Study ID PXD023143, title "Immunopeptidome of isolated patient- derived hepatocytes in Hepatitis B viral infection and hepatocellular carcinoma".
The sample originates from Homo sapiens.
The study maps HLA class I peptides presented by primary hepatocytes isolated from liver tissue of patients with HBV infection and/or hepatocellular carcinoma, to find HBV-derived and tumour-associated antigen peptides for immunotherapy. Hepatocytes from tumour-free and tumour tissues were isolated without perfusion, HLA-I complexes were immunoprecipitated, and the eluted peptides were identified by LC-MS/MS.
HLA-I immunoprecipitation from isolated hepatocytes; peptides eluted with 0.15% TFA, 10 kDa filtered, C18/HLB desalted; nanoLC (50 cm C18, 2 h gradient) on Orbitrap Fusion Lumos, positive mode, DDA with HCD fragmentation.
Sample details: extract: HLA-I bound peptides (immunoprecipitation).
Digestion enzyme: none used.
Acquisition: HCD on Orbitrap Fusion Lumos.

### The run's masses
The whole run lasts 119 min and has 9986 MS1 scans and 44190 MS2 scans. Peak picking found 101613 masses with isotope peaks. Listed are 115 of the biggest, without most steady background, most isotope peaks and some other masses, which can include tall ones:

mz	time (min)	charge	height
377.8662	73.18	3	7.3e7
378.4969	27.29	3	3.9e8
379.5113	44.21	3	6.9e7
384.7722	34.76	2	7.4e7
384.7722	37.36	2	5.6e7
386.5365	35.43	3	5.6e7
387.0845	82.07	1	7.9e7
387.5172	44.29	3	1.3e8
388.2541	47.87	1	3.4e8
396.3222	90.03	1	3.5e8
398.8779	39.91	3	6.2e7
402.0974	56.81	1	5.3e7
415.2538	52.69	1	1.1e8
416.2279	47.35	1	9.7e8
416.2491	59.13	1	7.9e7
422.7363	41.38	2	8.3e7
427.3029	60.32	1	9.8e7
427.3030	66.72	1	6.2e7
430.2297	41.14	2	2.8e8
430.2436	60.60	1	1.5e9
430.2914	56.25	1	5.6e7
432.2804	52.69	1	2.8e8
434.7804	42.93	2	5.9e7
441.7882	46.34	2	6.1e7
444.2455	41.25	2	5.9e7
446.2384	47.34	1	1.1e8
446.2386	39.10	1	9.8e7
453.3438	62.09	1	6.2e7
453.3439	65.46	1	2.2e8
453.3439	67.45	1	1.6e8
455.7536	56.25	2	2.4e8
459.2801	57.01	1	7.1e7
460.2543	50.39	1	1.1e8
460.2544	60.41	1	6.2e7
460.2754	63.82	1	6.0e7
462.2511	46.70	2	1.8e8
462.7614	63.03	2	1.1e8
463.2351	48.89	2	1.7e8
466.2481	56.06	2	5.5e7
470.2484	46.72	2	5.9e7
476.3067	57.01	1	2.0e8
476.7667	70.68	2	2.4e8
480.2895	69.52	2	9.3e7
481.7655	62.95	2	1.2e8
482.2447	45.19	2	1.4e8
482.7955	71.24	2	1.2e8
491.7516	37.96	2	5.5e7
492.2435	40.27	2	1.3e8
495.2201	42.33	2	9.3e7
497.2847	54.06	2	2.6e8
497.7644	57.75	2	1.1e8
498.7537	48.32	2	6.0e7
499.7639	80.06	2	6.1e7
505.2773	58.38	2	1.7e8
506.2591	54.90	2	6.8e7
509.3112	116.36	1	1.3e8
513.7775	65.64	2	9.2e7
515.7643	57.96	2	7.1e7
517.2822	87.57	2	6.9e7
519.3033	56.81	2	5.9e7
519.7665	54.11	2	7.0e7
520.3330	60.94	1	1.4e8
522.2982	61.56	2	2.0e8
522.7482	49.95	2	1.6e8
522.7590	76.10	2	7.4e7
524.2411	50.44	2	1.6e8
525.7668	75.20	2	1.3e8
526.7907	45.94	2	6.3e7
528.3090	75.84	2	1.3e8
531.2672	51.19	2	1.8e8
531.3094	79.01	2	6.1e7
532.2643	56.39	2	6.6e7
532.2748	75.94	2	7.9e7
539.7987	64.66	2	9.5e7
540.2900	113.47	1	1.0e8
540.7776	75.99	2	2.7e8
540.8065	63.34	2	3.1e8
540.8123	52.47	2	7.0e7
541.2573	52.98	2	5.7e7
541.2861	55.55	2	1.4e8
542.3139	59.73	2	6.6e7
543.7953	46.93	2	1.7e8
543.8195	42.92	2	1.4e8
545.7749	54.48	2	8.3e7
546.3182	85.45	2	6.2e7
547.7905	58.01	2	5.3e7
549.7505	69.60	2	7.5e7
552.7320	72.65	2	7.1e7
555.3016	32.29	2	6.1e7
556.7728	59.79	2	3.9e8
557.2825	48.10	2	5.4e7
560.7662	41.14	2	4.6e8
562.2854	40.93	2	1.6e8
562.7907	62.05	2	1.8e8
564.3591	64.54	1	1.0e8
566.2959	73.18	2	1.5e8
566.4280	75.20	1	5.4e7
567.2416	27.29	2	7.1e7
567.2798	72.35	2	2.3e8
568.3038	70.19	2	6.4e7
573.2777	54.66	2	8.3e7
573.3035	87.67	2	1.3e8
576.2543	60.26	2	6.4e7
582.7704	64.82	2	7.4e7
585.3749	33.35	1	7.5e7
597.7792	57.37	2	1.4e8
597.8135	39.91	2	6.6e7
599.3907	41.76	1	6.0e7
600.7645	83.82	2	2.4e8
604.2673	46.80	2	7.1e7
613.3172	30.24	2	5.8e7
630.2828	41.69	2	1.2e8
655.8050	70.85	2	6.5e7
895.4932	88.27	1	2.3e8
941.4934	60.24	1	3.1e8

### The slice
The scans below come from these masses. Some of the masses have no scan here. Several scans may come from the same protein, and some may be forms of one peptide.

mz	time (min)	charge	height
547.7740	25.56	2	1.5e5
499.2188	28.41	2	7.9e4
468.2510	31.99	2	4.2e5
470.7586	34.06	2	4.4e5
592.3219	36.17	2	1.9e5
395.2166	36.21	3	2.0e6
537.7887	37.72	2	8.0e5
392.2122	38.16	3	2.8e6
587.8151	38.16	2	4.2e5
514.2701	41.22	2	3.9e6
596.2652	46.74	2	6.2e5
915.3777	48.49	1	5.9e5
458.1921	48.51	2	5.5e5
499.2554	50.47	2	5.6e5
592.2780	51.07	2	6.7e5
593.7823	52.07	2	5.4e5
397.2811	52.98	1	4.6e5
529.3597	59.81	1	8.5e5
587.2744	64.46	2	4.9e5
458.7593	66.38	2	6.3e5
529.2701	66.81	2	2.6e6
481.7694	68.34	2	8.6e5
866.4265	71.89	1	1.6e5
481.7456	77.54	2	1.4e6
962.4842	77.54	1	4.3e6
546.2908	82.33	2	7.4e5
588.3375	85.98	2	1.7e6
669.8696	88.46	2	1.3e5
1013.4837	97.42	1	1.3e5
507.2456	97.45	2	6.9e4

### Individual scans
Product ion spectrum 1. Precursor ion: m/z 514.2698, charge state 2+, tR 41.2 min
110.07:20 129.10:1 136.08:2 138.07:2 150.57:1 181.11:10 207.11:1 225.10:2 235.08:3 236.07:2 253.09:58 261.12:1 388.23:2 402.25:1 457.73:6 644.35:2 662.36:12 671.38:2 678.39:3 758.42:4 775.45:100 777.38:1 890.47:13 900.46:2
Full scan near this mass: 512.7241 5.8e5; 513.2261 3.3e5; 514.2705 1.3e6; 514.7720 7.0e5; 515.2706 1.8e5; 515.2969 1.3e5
Peaks accounted for: 775.45 (y6); 253.09 (b2); 110.07 (imm(H)); 890.47 (y7); 758.42 (y6-NH3); 235.08 (b2-H2O); 678.39 (y5); 136.08 (imm(Y)); 225.10 (a2); 388.23 (y6++); 644.35 (int. PYINR); 402.25 (y3); 261.12 (int. PY)
Shortlist:
#1 HDPYINRI | 99%
Protein: mRNA-decapping enzyme 1B (DCP1B, Q8IZD4)

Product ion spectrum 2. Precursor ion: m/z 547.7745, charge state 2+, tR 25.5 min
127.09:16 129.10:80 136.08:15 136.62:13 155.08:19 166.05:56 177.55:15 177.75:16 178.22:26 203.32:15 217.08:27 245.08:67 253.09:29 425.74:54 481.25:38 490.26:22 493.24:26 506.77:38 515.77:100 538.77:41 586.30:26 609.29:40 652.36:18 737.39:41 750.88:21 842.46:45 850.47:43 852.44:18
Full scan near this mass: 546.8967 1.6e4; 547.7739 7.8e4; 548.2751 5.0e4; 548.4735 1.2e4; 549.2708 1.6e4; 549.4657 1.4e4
Peaks accounted for: 515.77 (precursor-CH4SO++); 245.08 (b2); 166.05 (y1); 425.74 (y7++); 842.46 (b7); 850.47 (y7); 737.39 (y6); 538.77 (precursor-H2O++); 609.29 (y5); 481.25 (y8-H2O++); 253.09 (y2); 217.08 (a2); 490.26 (y8++)
Shortlist:
#1 DELKKEVSM(+15.99) | 99%
Protein: Sodium/potassium-transporting ATPase subunit alpha-1 (ATP1A1, P05023)

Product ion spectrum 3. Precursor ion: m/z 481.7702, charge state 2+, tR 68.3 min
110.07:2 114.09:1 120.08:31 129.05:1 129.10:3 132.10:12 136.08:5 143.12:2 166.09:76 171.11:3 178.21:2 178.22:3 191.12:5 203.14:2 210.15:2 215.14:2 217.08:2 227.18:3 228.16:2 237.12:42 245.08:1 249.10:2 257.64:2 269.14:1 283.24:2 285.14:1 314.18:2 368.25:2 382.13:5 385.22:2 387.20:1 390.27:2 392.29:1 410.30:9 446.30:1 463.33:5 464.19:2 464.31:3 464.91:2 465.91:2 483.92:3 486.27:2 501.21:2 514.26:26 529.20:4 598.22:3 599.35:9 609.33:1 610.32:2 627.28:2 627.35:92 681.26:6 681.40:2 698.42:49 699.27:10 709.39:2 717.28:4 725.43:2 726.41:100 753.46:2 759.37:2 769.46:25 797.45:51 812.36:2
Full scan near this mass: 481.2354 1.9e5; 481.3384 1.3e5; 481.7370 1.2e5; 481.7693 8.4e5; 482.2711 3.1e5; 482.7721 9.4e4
Peaks accounted for: 726.41 (b6); 627.35 (b5); 166.09 (y1); 797.45 (b7); 698.42 (a6); 237.12 (y2); 120.08 (imm(F)); 514.26 (b4); 769.46 (a7); 599.35 (a5); 171.11 (int. VA); 143.12 (int. VA-CO); 314.18 (b5++); 257.64 (b4++); 709.39 (b6-NH3); 385.22 (b3); 486.27 (a4); 610.32 (b5-NH3); 609.33 (b5-H2O)
Shortlist:
#1 REVELVAF | 95%
Protein: 2'-5'-oligoadenylate synthase-like protein (OASL, Q15646)

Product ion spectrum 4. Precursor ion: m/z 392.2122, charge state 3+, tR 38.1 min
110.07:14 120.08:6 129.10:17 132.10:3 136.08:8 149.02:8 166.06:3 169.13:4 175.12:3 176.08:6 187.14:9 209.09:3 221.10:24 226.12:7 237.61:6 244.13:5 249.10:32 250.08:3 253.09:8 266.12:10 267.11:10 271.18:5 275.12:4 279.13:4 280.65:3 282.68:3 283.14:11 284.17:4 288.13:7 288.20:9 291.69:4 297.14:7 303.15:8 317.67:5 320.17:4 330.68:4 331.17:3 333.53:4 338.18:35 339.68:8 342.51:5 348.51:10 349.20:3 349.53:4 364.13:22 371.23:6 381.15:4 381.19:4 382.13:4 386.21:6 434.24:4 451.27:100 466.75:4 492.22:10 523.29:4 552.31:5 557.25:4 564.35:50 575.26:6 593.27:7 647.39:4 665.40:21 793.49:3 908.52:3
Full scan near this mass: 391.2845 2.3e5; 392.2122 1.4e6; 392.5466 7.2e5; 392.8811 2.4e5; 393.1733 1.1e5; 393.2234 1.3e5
Peaks accounted for: 451.27 (y3); 564.35 (y4); 249.10 (b2-H2O); 364.13 (b3-H2O); 665.40 (y5); 110.07 (imm(H)); 267.11 (b2); 492.22 (b4-H2O); 288.20 (y2); 253.09 (int. HD); 136.08 (imm(Y)); 297.14 (b5-H2O++); 593.27 (b5-H2O); 386.21 (precursor-H2O+++); 271.18 (y2-NH3); 244.13 (int. DK); 382.13 (b3); 381.19 (int. HDK); 647.39 (y5-H2O); 320.17 (int. YR); 523.29 (y8++); 434.24 (y3-NH3); 349.53 (y8+++ isotope); 908.52 (y7); 793.49 (y6); 349.20 (y8+++); 132.10 (y1); 282.68 (y4++)
Shortlist:
#1 EHDKTLYRI | 99%
Protein: Tight junction protein 1 (TJP1, Q07157)

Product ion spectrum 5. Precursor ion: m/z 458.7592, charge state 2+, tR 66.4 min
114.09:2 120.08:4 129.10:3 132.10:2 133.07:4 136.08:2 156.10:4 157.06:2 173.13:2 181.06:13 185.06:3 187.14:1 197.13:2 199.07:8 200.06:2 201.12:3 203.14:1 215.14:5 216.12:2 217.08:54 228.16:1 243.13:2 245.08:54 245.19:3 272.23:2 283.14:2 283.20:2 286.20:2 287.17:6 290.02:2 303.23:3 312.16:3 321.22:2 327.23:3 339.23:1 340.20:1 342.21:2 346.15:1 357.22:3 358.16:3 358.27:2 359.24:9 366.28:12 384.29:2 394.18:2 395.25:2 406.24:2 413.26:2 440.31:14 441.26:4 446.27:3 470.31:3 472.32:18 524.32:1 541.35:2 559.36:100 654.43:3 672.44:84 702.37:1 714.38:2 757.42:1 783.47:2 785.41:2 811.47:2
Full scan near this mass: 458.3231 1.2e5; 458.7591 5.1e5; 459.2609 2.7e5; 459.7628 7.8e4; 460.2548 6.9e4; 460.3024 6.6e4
Peaks accounted for: 559.36 (y5); 672.44 (y6); 245.08 (b2); 217.08 (a2); 472.32 (y4); 359.24 (y3); 215.14 (int. EL-CO); 201.12 (int. LS); 470.31 (int. LSLR); 357.22 (int. SLR); 654.43 (y6-H2O); 358.16 (b3); 541.35 (y5-H2O); 342.21 (y3-NH3); 114.09 (y1-H2O); 783.47 (y7-H2O); 173.13 (int. LS-CO); 243.13 (int. EL); 132.10 (y1); 785.41 (b7); 714.38 (b6); 757.42 (a7); 203.14 (y2)
Shortlist:
#1 DELSLRAL | 99%
Protein: Ubiquitin-like protein 7 (UBL7, Q96S82)

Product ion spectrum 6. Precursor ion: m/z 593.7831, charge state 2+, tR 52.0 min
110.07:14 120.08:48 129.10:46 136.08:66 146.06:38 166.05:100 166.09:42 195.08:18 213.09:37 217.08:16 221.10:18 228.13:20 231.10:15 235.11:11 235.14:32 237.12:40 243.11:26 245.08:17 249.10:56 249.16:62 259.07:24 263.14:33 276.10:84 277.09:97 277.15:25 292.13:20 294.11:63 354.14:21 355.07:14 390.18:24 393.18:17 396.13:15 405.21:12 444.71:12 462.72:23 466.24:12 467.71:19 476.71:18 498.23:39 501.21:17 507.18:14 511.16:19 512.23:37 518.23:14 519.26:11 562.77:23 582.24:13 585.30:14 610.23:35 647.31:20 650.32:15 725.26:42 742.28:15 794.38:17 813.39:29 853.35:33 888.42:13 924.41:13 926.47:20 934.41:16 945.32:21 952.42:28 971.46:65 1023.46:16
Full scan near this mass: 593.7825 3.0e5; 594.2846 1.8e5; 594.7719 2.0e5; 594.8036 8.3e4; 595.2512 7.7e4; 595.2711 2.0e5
Peaks accounted for: 166.05 (y1); 277.09 (y2-NH3); 276.10 (y2-H2O); 136.08 (imm(Y)); 294.11 (y2); 249.16 (a2); 120.08 (imm(F)); 277.15 (b2); 390.18 (int. NQF); 647.31 (b5); 393.18 (y3); 794.38 (b6); 518.23 (int. QNQF); 405.21 (b3); 519.26 (b4)
Shortlist:
#1 IYQNQFVQM(+15.99) | 99%
Protein: Platelet glycoprotein 4 (CD36, P16671)

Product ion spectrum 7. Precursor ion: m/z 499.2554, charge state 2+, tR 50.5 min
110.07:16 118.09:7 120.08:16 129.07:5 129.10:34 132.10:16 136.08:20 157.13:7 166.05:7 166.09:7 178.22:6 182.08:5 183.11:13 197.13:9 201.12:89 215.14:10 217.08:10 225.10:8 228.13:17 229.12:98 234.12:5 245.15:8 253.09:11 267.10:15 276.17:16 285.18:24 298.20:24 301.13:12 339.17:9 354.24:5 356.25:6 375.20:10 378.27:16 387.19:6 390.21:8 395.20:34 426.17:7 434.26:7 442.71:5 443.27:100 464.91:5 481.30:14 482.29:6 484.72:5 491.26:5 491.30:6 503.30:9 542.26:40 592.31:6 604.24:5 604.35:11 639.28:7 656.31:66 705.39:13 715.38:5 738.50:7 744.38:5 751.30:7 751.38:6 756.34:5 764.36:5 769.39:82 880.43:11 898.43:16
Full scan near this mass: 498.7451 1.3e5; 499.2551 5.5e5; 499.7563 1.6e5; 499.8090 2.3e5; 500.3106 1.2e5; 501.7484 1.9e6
Peaks accounted for: 229.12 (b2); 201.12 (a2); 769.39 (y6); 656.31 (y5); 542.26 (y4); 395.20 (y3); 228.13 (int. IN); 120.08 (imm(F)); 898.43 (y7); 276.17 (int. FK); 267.10 (y2); 705.39 (y6-CH4SO); 880.43 (y7-H2O); 375.20 (int. INF); 503.30 (int. INFK); 390.21 (int. NFK); 166.05 (y1); 639.28 (y5-NH3); 592.31 (y5-CH4SO); 751.38 (y6-H2O); 491.26 (int. NFKT)
Shortlist:
#1 VEINFKTM(+15.99) | 99%
Protein: UDP-glucuronosyltransferase 2A3 (UGT2A3, Q6UWM9)

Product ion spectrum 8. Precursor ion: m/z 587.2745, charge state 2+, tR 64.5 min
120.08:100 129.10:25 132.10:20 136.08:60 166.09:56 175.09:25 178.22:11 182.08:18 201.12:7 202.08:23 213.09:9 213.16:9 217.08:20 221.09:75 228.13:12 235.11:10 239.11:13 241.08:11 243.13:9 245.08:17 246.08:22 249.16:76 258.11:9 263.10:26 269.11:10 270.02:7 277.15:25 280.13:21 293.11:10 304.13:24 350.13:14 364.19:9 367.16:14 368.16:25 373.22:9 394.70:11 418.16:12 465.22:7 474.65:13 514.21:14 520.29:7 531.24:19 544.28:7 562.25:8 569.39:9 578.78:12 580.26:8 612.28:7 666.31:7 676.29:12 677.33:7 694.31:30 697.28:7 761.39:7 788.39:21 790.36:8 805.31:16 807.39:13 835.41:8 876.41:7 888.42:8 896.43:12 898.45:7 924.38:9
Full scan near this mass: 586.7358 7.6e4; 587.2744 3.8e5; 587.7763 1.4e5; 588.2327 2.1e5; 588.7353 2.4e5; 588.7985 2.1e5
Peaks accounted for: 120.08 (imm(F)); 249.16 (a2); 136.08 (imm(Y)); 166.09 (y1); 694.31 (b6); 263.10 (y2-NH3); 277.15 (b2); 202.08 (int. SN); 280.13 (y2); 217.08 (int. SE); 350.13 (y3-NH3); 367.16 (y3); 807.39 (b7); 418.16 (int. SSEN); 676.29 (b6-H2O); 228.13 (int. NI); 364.19 (b3); 562.25 (b5-H2O); 790.36 (b7-NH3); 580.26 (b5); 666.31 (a6); 201.12 (int. IS); 876.41 (b8-H2O)
Shortlist:
#1 LYSSENISNF | 99%
Protein: PDZ and LIM domain protein 1 (PDLIM1, O00151)

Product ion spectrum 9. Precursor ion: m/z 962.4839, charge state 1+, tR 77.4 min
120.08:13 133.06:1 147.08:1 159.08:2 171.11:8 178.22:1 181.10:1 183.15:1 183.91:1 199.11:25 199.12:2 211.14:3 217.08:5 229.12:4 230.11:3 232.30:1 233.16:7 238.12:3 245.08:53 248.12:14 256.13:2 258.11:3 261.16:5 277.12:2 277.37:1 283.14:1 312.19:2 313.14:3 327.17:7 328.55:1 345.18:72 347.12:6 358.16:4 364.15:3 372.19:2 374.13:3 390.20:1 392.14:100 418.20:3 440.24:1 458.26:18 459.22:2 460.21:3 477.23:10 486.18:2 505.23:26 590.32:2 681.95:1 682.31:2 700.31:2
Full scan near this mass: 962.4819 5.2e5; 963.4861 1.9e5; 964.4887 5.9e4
Peaks accounted for: 392.14 (b3); 345.18 (y4); 245.08 (b2); 505.23 (b4); 199.11 (int. PT); 458.26 (y5); 248.12 (y3); 120.08 (imm(F)); 477.23 (a4); 171.11 (int. PT-CO); 327.17 (y4-H2O); 233.16 (int. FI-CO); 217.08 (a2); 261.16 (int. FI); 364.15 (a3); 238.12 (int. PTG-H2O); 211.14 (int. LP); 230.11 (y3-H2O); 312.19 (int. LPT); 256.13 (int. PTG); 277.12 (int. EF); 372.19 (int. EFI-H2O); 159.08 (int. TG); 390.20 (int. EFI); 147.08 (y2); 183.15 (int. LP-CO); 181.10 (int. PT-H2O)
Shortlist:
#1 DEFILPTGA | 99%
Protein: Mitochondrial import inner membrane translocase subunit Tim23B (TIMM23B, Q5SRD1) (or a close relative)

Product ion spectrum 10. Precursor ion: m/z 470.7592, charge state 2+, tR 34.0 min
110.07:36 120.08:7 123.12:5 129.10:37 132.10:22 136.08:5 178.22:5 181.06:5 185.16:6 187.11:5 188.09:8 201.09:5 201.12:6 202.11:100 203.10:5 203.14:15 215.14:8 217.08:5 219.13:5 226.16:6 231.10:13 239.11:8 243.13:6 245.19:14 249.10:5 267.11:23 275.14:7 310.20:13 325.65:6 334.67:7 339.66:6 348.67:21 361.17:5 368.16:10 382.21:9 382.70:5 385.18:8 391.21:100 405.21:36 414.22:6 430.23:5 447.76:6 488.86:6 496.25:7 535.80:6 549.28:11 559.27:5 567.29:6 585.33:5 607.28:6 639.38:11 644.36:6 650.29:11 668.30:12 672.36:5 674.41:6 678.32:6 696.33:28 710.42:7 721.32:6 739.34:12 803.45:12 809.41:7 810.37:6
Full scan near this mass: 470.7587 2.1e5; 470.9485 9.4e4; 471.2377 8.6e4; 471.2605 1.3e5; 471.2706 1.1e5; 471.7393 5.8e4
Peaks accounted for: 405.21 (b7++); 110.07 (imm(H)); 696.33 (b6); 267.11 (b2); 132.10 (y1); 348.67 (b6++); 245.19 (y2); 803.45 (y7); 549.28 (b5-H2O); 368.16 (b3); 239.11 (a2); 275.14 (b5-H2O++); 496.25 (b4); 809.41 (b7); 674.41 (y6); 678.32 (b6-H2O); 567.29 (b5); 339.66 (b6-H2O++); 430.23 (int. ETKA); 249.10 (b2-H2O)
Shortlist:
#1 HETKAEII | 99%
Protein: Probable ATP-dependent RNA helicase DDX60 (DDX60, Q8IY21)

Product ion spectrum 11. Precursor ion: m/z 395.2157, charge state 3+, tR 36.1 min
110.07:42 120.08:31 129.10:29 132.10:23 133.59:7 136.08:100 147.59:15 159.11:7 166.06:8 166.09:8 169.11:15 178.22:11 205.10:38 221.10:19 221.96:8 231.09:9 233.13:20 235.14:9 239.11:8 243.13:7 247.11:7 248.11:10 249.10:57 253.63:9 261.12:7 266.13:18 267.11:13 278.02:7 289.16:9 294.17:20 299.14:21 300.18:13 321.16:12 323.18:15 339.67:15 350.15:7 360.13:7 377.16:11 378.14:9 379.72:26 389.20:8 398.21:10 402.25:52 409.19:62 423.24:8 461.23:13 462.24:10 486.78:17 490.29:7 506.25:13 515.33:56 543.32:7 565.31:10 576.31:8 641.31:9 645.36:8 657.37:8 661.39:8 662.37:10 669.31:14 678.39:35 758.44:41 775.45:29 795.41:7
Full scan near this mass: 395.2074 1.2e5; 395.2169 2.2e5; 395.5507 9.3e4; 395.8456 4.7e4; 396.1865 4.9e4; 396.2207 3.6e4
Relative to scan 1, this peptide measures about 156.10 Da heavier. Recurring here: that scan's y3, y5 and y6. Moved by the same mass: scan 1's b2 to 409.19 (b3 here).
Peaks accounted for: 136.08 (imm(Y)); 409.19 (b3); 515.33 (y4); 402.25 (y3); 110.07 (imm(H)); 205.10 (b3++); 678.39 (y5); 775.45 (y6); 132.10 (y1); 294.17 (b2); 233.13 (int. PY-CO); 147.59 (b2++); 669.31 (b5); 506.25 (b4); 641.31 (a5); 253.63 (b4++); 350.15 (int. HDP); 261.12 (int. PY)
Shortlist:
#1 RHDPYINRI | 99%
Protein: mRNA-decapping enzyme 1B (DCP1B, Q8IZD4)

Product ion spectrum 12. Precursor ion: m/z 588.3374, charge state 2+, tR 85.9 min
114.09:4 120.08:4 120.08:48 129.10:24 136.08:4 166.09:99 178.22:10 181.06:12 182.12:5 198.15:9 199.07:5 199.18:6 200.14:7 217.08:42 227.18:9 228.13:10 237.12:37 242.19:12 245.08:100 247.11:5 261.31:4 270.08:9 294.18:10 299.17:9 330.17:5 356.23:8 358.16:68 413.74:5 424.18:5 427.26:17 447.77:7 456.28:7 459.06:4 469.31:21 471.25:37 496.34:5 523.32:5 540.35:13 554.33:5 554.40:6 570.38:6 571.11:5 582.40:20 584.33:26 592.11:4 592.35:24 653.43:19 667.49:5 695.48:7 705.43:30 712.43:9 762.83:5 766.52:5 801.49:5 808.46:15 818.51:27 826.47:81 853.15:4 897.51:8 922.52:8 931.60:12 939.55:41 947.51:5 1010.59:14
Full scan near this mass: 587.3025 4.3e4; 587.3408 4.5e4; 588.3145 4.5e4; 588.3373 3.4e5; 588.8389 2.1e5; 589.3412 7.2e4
Peaks accounted for: 245.08 (b2); 166.09 (y1); 826.47 (b7); 358.16 (b3); 120.08 (imm(F)); 217.08 (a2); 939.55 (b8); 471.25 (b4); 237.12 (y2); 705.43 (y6); 818.51 (y7); 584.33 (b5); 592.35 (y5); 469.31 (int. LLKN); 427.26 (int. KNIA); 808.46 (b7-H2O); 1010.59 (b9); 931.60 (y8); 242.19 (int. LK); 228.13 (int. NI); 227.18 (int. LL); 712.43 (b6); 299.17 (int. NIA); 356.23 (int. LKN); 922.52 (b8-NH3); 200.14 (int. NI-CO); 199.18 (int. LL-CO); 330.17 (a3); 413.74 (b7++); 801.49 (y7-NH3)
Shortlist:
#1 DELLLKNIAF | 99%
Protein: Probable ATP-dependent RNA helicase DDX60 (DDX60, Q8IY21)

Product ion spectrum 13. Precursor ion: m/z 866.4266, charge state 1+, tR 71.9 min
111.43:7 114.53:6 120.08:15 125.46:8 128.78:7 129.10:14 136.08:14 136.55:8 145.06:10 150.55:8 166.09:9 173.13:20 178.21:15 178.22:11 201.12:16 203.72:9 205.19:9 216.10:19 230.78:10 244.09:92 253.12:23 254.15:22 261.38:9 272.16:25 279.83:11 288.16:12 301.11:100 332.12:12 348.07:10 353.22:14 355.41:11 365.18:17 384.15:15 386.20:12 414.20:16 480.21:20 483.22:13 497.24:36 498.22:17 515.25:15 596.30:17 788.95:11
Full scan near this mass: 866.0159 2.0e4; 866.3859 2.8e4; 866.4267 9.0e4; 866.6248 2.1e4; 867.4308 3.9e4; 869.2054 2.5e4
Peaks accounted for: 301.11 (b3); 244.09 (b2); 497.24 (b5-H2O); 272.16 (int. GLT); 253.12 (y2); 254.15 (int. GLT-H2O); 173.13 (int. TV-CO); 216.10 (a2); 596.30 (b6-H2O); 498.22 (b5-NH3); 201.12 (int. TV); 414.20 (b4); 515.25 (b5); 120.08 (imm(F)); 288.16 (int. TVS); 386.20 (a4); 166.09 (y1)
Shortlist:
#1 NEGLTVSF | 99%
Protein: Protein RRP5 homolog (PDCD11, Q14690)

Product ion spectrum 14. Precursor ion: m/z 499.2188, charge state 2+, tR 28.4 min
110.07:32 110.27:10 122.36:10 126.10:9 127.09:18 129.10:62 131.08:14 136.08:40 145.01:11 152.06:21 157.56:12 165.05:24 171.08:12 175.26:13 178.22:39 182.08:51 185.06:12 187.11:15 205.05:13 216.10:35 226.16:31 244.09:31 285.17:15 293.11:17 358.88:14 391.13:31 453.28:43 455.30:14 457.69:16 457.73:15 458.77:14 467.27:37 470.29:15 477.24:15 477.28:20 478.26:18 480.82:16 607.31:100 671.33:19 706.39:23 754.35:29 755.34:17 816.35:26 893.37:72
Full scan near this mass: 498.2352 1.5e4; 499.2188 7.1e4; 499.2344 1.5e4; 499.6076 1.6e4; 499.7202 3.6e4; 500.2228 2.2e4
Peaks accounted for: 607.31 (y5); 182.08 (y1); 136.08 (imm(Y)); 216.10 (a2); 391.13 (b3); 244.09 (b2); 754.35 (y6); 816.35 (b7); 293.11 (y2-H2O)
Shortlist:
#1 NEM(+15.99)PKAEY | 90%
Protein: Probable ATP-dependent RNA helicase DDX60 (DDX60, Q8IY21)

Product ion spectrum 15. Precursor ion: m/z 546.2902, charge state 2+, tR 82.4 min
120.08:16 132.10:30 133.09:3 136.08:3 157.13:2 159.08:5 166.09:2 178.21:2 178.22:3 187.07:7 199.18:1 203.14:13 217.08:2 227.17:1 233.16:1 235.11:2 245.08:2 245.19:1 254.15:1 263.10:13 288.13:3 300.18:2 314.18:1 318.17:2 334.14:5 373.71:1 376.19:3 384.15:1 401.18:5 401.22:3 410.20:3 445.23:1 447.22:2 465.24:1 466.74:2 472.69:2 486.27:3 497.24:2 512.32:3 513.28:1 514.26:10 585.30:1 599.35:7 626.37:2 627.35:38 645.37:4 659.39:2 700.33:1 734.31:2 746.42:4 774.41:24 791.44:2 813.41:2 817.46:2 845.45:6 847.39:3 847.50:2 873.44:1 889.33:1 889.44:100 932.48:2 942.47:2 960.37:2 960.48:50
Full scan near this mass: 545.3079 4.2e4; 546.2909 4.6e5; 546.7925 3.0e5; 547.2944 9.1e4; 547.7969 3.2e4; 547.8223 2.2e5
Peaks accounted for: 889.44 (b7); 960.48 (b8); 627.35 (b5); 132.10 (y1); 774.41 (b6); 120.08 (imm(F)); 263.10 (int. FD); 203.14 (y2); 514.26 (b4); 187.07 (int. DA); 599.35 (a5); 401.18 (b3); 159.08 (int. DA-CO); 334.14 (int. FDA); 746.42 (a6); 486.27 (a4); 376.19 (int. IFD); 512.32 (int. ERII); 932.48 (a8); 217.08 (a2); 447.22 (y4-H2O); 245.08 (b2); 942.47 (b8-H2O); 497.24 (b4-NH3); 235.11 (int. FD-CO); 847.50 (y7); 318.17 (y3); 199.18 (int. II-CO); 384.15 (b3-NH3); 445.23 (b7++); 227.17 (int. II); 314.18 (b5++); 465.24 (y4)
Shortlist:
#1 DERIIFDAL | 99%
Protein: Microtubule-actin cross-linking factor 1, isoforms 6/7 (MACF1, O94854)

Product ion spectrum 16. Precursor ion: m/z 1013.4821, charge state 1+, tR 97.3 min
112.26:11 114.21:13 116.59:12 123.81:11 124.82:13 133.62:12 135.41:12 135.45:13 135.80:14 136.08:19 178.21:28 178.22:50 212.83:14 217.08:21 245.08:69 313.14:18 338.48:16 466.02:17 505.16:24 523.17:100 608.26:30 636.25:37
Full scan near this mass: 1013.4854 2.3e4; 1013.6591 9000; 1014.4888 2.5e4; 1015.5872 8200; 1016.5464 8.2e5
Peaks accounted for: 523.17 (b4); 245.08 (b2); 636.25 (b5); 608.26 (a5); 505.16 (b4-H2O); 217.08 (a2); 136.08 (imm(Y))
Shortlist:
#1 DEYDILVF | 90%
Protein: Dedicator of cytokinesis protein 2 (DOCK2, Q92608)

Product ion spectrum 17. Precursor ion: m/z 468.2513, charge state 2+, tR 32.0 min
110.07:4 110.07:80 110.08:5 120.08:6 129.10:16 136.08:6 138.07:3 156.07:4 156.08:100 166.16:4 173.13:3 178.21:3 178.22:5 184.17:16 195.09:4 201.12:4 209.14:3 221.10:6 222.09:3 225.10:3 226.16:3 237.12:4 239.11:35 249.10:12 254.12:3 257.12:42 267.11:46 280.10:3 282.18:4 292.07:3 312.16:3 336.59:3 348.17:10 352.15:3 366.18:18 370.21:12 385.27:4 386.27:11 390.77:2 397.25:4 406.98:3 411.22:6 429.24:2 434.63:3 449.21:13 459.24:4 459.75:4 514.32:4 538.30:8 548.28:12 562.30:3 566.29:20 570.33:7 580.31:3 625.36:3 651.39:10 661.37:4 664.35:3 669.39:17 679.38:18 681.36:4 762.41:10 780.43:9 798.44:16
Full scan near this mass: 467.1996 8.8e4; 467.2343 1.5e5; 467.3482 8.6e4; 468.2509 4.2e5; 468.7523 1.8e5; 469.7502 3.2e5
Peaks accounted for: 156.08 (y1); 110.07 (imm(H)); 267.11 (b2); 257.12 (y2); 239.11 (a2); 566.29 (b5); 679.38 (b6); 366.18 (b3); 669.39 (y6); 798.44 (y7); 449.21 (b4-H2O); 249.10 (b2-H2O); 548.28 (b5-H2O); 370.21 (y3); 348.17 (b3-H2O); 762.41 (b7-H2O); 651.39 (y6-H2O); 780.43 (b7); 538.30 (a5); 570.33 (y5); 661.37 (b6-H2O); 201.12 (int. VT); 459.24 (precursor-H2O++); 173.13 (int. VT-CO); 138.07 (y1-H2O); 429.24 (int. EVTV)
Shortlist:
#1 HEVTVLTH | 99%
Protein: UDP-glucuronosyltransferase 2A3 (UGT2A3, Q6UWM9)

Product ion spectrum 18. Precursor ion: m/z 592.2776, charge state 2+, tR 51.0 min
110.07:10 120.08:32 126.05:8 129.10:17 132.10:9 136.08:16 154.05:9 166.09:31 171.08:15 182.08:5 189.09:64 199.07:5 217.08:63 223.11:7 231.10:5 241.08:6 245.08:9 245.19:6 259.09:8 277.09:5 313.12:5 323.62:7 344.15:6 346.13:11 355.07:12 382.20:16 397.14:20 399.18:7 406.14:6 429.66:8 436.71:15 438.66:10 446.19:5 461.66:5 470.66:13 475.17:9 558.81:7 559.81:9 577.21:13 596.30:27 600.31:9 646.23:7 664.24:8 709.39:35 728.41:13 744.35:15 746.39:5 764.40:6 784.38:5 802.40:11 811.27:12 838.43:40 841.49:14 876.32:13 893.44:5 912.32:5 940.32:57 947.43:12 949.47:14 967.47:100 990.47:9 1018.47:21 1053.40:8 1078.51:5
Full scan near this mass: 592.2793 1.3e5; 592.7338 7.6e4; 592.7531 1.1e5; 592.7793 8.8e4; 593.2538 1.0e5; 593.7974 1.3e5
Peaks accounted for: none made
Shortlist: no reliable match

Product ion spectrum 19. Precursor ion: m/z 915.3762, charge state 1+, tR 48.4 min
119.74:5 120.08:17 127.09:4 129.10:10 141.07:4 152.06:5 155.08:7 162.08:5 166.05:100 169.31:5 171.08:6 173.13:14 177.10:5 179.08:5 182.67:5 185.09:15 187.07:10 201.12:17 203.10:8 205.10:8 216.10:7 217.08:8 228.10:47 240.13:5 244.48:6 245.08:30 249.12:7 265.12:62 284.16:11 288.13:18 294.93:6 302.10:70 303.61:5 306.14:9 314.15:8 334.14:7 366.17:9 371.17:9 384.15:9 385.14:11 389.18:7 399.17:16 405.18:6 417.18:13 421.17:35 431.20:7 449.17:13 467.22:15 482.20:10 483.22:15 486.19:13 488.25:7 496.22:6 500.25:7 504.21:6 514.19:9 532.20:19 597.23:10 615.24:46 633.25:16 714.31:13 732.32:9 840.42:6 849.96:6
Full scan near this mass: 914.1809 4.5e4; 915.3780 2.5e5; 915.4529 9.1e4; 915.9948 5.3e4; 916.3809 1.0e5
Peaks accounted for: 166.05 (y1); 302.10 (b3); 265.12 (y2); 421.17 (a4); 245.08 (b2); 532.20 (b5-H2O); 288.13 (int. GFT-H2O); 120.08 (imm(F)); 201.12 (y2-CH4SO); 633.25 (b6-H2O); 185.09 (int. TT-H2O); 467.22 (y4); 449.17 (b4); 187.07 (int. EG); 306.14 (int. GFT); 366.17 (y3); 732.32 (b7-H2O); 217.08 (a2); 203.10 (int. TT); 205.10 (int. GF); 249.12 (int. FT); 334.14 (int. EGF); 177.10 (int. GF-CO)
Shortlist:
#1 DEGFTTVM(+15.99) | 99%
Protein: 2'-5'-oligoadenylate synthase-like protein (OASL, Q15646)

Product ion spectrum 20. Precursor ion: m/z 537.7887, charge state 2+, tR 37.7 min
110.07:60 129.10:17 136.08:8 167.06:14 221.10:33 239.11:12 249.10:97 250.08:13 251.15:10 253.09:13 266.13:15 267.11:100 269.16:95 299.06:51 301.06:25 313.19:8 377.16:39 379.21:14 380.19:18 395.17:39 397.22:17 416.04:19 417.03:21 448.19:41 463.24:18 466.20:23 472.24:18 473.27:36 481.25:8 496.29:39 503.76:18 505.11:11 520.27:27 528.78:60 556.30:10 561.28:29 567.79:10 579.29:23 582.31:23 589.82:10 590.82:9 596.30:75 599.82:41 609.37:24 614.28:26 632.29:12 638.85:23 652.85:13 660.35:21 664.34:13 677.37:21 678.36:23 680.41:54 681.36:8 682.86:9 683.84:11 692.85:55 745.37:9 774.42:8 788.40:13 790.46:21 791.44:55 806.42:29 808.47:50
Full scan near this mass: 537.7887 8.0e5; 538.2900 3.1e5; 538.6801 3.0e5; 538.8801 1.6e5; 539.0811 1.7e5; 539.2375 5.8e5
Peaks accounted for: 267.11 (b2); 249.10 (b2-H2O); 269.16 (y2); 110.07 (imm(H)); 528.78 (precursor-H2O++); 791.44 (y7-NH3); 680.41 (y6); 808.47 (y7); 448.19 (b4-H2O); 496.29 (y4); 377.16 (b3-H2O); 395.17 (b3); 473.27 (y8++); 806.42 (b7); 561.28 (b5-H2O); 609.37 (y5); 678.36 (b6); 579.29 (b5); 466.20 (b4); 660.35 (b6-H2O); 380.19 (y3-NH3); 472.24 (b8++); 463.24 (b8-H2O++); 397.22 (y3); 266.13 (int. HQ); 379.21 (y3-H2O); 788.40 (b7-H2O); 239.11 (a2); 251.15 (y2-H2O); 313.19 (int. QAI)
Shortlist:
#1 EHQAIVQHL | 99%
Protein: Protein RRP5 homolog (PDCD11, Q14690)

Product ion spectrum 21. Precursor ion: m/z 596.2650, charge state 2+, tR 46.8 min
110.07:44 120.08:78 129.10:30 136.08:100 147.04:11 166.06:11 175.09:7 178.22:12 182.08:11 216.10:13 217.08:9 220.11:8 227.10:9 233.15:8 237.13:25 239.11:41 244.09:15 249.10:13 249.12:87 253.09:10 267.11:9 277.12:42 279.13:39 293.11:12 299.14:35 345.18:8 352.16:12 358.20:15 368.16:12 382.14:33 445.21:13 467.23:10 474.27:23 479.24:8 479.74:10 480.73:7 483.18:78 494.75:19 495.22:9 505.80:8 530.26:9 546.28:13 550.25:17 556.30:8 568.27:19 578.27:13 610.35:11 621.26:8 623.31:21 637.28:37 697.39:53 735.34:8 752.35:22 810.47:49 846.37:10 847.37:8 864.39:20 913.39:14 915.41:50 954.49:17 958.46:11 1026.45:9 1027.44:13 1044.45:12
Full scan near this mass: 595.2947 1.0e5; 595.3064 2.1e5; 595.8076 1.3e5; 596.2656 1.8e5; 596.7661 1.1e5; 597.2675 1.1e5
Peaks accounted for: 136.08 (imm(Y)); 249.12 (a2); 120.08 (imm(F)); 915.41 (y7); 277.12 (b2); 279.13 (y2); 752.35 (y6); 623.31 (y5); 550.25 (int. EYEK); 913.39 (b7); 1044.45 (y8); 182.08 (y1); 1026.45 (y8-H2O); 495.22 (y4); 345.18 (int. KES)
Shortlist:
#1 FEYEKESPY | 99%
Protein: Tight junction protein 1 (TJP1, Q07157)

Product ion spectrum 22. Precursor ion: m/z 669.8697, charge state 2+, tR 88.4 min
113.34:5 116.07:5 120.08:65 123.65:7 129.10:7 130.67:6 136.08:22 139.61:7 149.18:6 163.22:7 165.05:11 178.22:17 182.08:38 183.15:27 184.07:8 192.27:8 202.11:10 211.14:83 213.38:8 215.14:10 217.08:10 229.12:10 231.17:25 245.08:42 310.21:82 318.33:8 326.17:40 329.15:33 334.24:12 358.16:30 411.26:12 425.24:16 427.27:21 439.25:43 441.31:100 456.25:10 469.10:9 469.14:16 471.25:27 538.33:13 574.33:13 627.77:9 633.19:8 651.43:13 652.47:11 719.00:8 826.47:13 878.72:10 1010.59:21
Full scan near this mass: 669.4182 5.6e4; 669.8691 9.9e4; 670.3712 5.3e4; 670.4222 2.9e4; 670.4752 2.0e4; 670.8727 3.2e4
Compared with scan 12, this peptide measures about 163.06 Da heavier. Shared peaks include scan 12's b2, b3, b4, b7 and b9. Moved by the same mass: scan 12's y1 to 329.15 (y2 here).
Peaks accounted for: 120.08 (imm(F)); 245.08 (b2); 182.08 (y1); 329.15 (y2); 358.16 (b3); 471.25 (b4); 136.08 (imm(Y)); 1010.59 (b9); 427.27 (int. KNIA); 826.47 (b7); 217.08 (a2)
Shortlist:
#1 DELLLKNIAFY | 95%
Protein: Probable ATP-dependent RNA helicase DDX60 (DDX60, Q8IY21)

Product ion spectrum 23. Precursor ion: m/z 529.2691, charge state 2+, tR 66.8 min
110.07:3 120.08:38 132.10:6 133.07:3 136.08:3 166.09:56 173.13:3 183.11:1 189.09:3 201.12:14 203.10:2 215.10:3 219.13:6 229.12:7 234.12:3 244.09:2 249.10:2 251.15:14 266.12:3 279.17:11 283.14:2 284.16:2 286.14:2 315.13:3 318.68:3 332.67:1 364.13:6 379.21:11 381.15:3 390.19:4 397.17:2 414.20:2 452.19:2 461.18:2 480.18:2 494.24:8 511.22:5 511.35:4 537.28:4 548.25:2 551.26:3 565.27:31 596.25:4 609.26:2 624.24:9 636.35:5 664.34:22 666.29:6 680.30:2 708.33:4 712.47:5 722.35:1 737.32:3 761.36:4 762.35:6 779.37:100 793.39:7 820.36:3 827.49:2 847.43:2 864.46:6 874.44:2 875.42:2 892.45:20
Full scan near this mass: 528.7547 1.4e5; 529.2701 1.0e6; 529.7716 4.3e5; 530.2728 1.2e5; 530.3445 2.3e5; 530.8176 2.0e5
Peaks accounted for: 779.37 (b7); 166.09 (y1); 120.08 (imm(F)); 565.27 (b5); 664.34 (b6); 892.45 (b8); 201.12 (int. DL-CO); 251.15 (b2); 279.17 (y2); 379.21 (b3); 494.24 (b4); 229.12 (int. DL); 762.35 (b7-NH3); 864.46 (a8); 636.35 (a6); 761.36 (b7-H2O); 390.19 (b7++); 537.28 (a5); 215.10 (int. VD); 266.12 (int. HQ); 110.07 (imm(H)); 381.15 (int. HQD); 315.13 (int. QDA); 875.42 (b8-NH3); 874.44 (b8-H2O); 452.19 (int. HQDA); 283.14 (b5++); 414.20 (int. QDAV); 548.25 (b5-NH3); 286.14 (int. DAV); 244.09 (int. QD); 332.67 (b6++)
Shortlist:
#1 LHQDAVDLF | 99%
Protein: Synaptojanin-2-binding protein (SYNJ2BP, P57105)

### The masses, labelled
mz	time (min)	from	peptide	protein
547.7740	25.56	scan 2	DELKKEVSM(+15.99)	ATP1A1
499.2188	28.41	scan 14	NEM(+15.99)PKAEY	DDX60
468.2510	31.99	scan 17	HEVTVLTH	UGT2A3
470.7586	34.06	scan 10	HETKAEII	DDX60
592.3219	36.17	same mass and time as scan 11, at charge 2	RHDPYINRI	DCP1B
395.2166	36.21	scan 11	RHDPYINRI	DCP1B
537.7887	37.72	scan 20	EHQAIVQHL	PDCD11
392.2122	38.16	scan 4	EHDKTLYRI	TJP1
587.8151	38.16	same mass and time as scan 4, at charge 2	EHDKTLYRI	TJP1
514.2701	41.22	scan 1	HDPYINRI	DCP1B
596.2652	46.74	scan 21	FEYEKESPY	TJP1
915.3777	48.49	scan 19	DEGFTTVM(+15.99)	OASL
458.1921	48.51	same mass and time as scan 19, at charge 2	DEGFTTVM(+15.99)	OASL
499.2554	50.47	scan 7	VEINFKTM(+15.99)	UGT2A3
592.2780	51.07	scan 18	not assigned	-
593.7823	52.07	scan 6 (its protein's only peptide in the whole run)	IYQNQFVQM(+15.99)	CD36 (rests on one peptide)
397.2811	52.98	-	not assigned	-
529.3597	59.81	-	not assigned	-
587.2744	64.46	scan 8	LYSSENISNF	PDLIM1
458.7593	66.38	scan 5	DELSLRAL	UBL7
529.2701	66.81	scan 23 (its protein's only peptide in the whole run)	LHQDAVDLF	SYNJ2BP (rests on one peptide)
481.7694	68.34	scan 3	REVELVAF	OASL
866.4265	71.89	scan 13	NEGLTVSF	PDCD11
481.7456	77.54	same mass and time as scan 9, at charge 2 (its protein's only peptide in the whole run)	DEFILPTGA	TIMM23B (or a close relative) (rests on one peptide)
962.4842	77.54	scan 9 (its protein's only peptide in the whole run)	DEFILPTGA	TIMM23B (or a close relative) (rests on one peptide)
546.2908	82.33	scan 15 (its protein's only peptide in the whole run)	DERIIFDAL	MACF1 (rests on one peptide)
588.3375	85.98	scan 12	DELLLKNIAF	DDX60
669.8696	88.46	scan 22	DELLLKNIAFY	DDX60
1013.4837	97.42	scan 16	DEYDILVF	DOCK2
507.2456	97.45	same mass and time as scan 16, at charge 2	DEYDILVF	DOCK2

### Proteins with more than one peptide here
- Scans 1 and 11: 2 peptides of mRNA-decapping enzyme 1B (DCP1B, Q8IZD4). These scans cover residues 23-31 of its 617 residues.
- Scans 3 and 19: 2 peptides of 2'-5'-oligoadenylate synthase-like protein (OASL, Q15646). These scans cover residues 80-87 and 257-264 of its 514 residues.
- Scans 4 and 21: 2 peptides of Tight junction protein 1 (TJP1, Q07157). These scans cover residues 525-533 and 1318-1326 of its 1748 residues.
- Scans 7 and 17: 2 peptides of UDP-glucuronosyltransferase 2A3 (UGT2A3, Q6UWM9). These scans cover residues 51-58 and 411-418 of its 527 residues.
- Scans 10, 12, 14 and 22: 4 peptides of Probable ATP-dependent RNA helicase DDX60 (DDX60, Q8IY21). These scans cover residues 19-26, 377-387 and 574-581 of its 1712 residues.
- Scans 13 and 20: 2 peptides of Protein RRP5 homolog (PDCD11, Q14690). These scans cover residues 927-935 and 1243-1250 of its 1871 residues.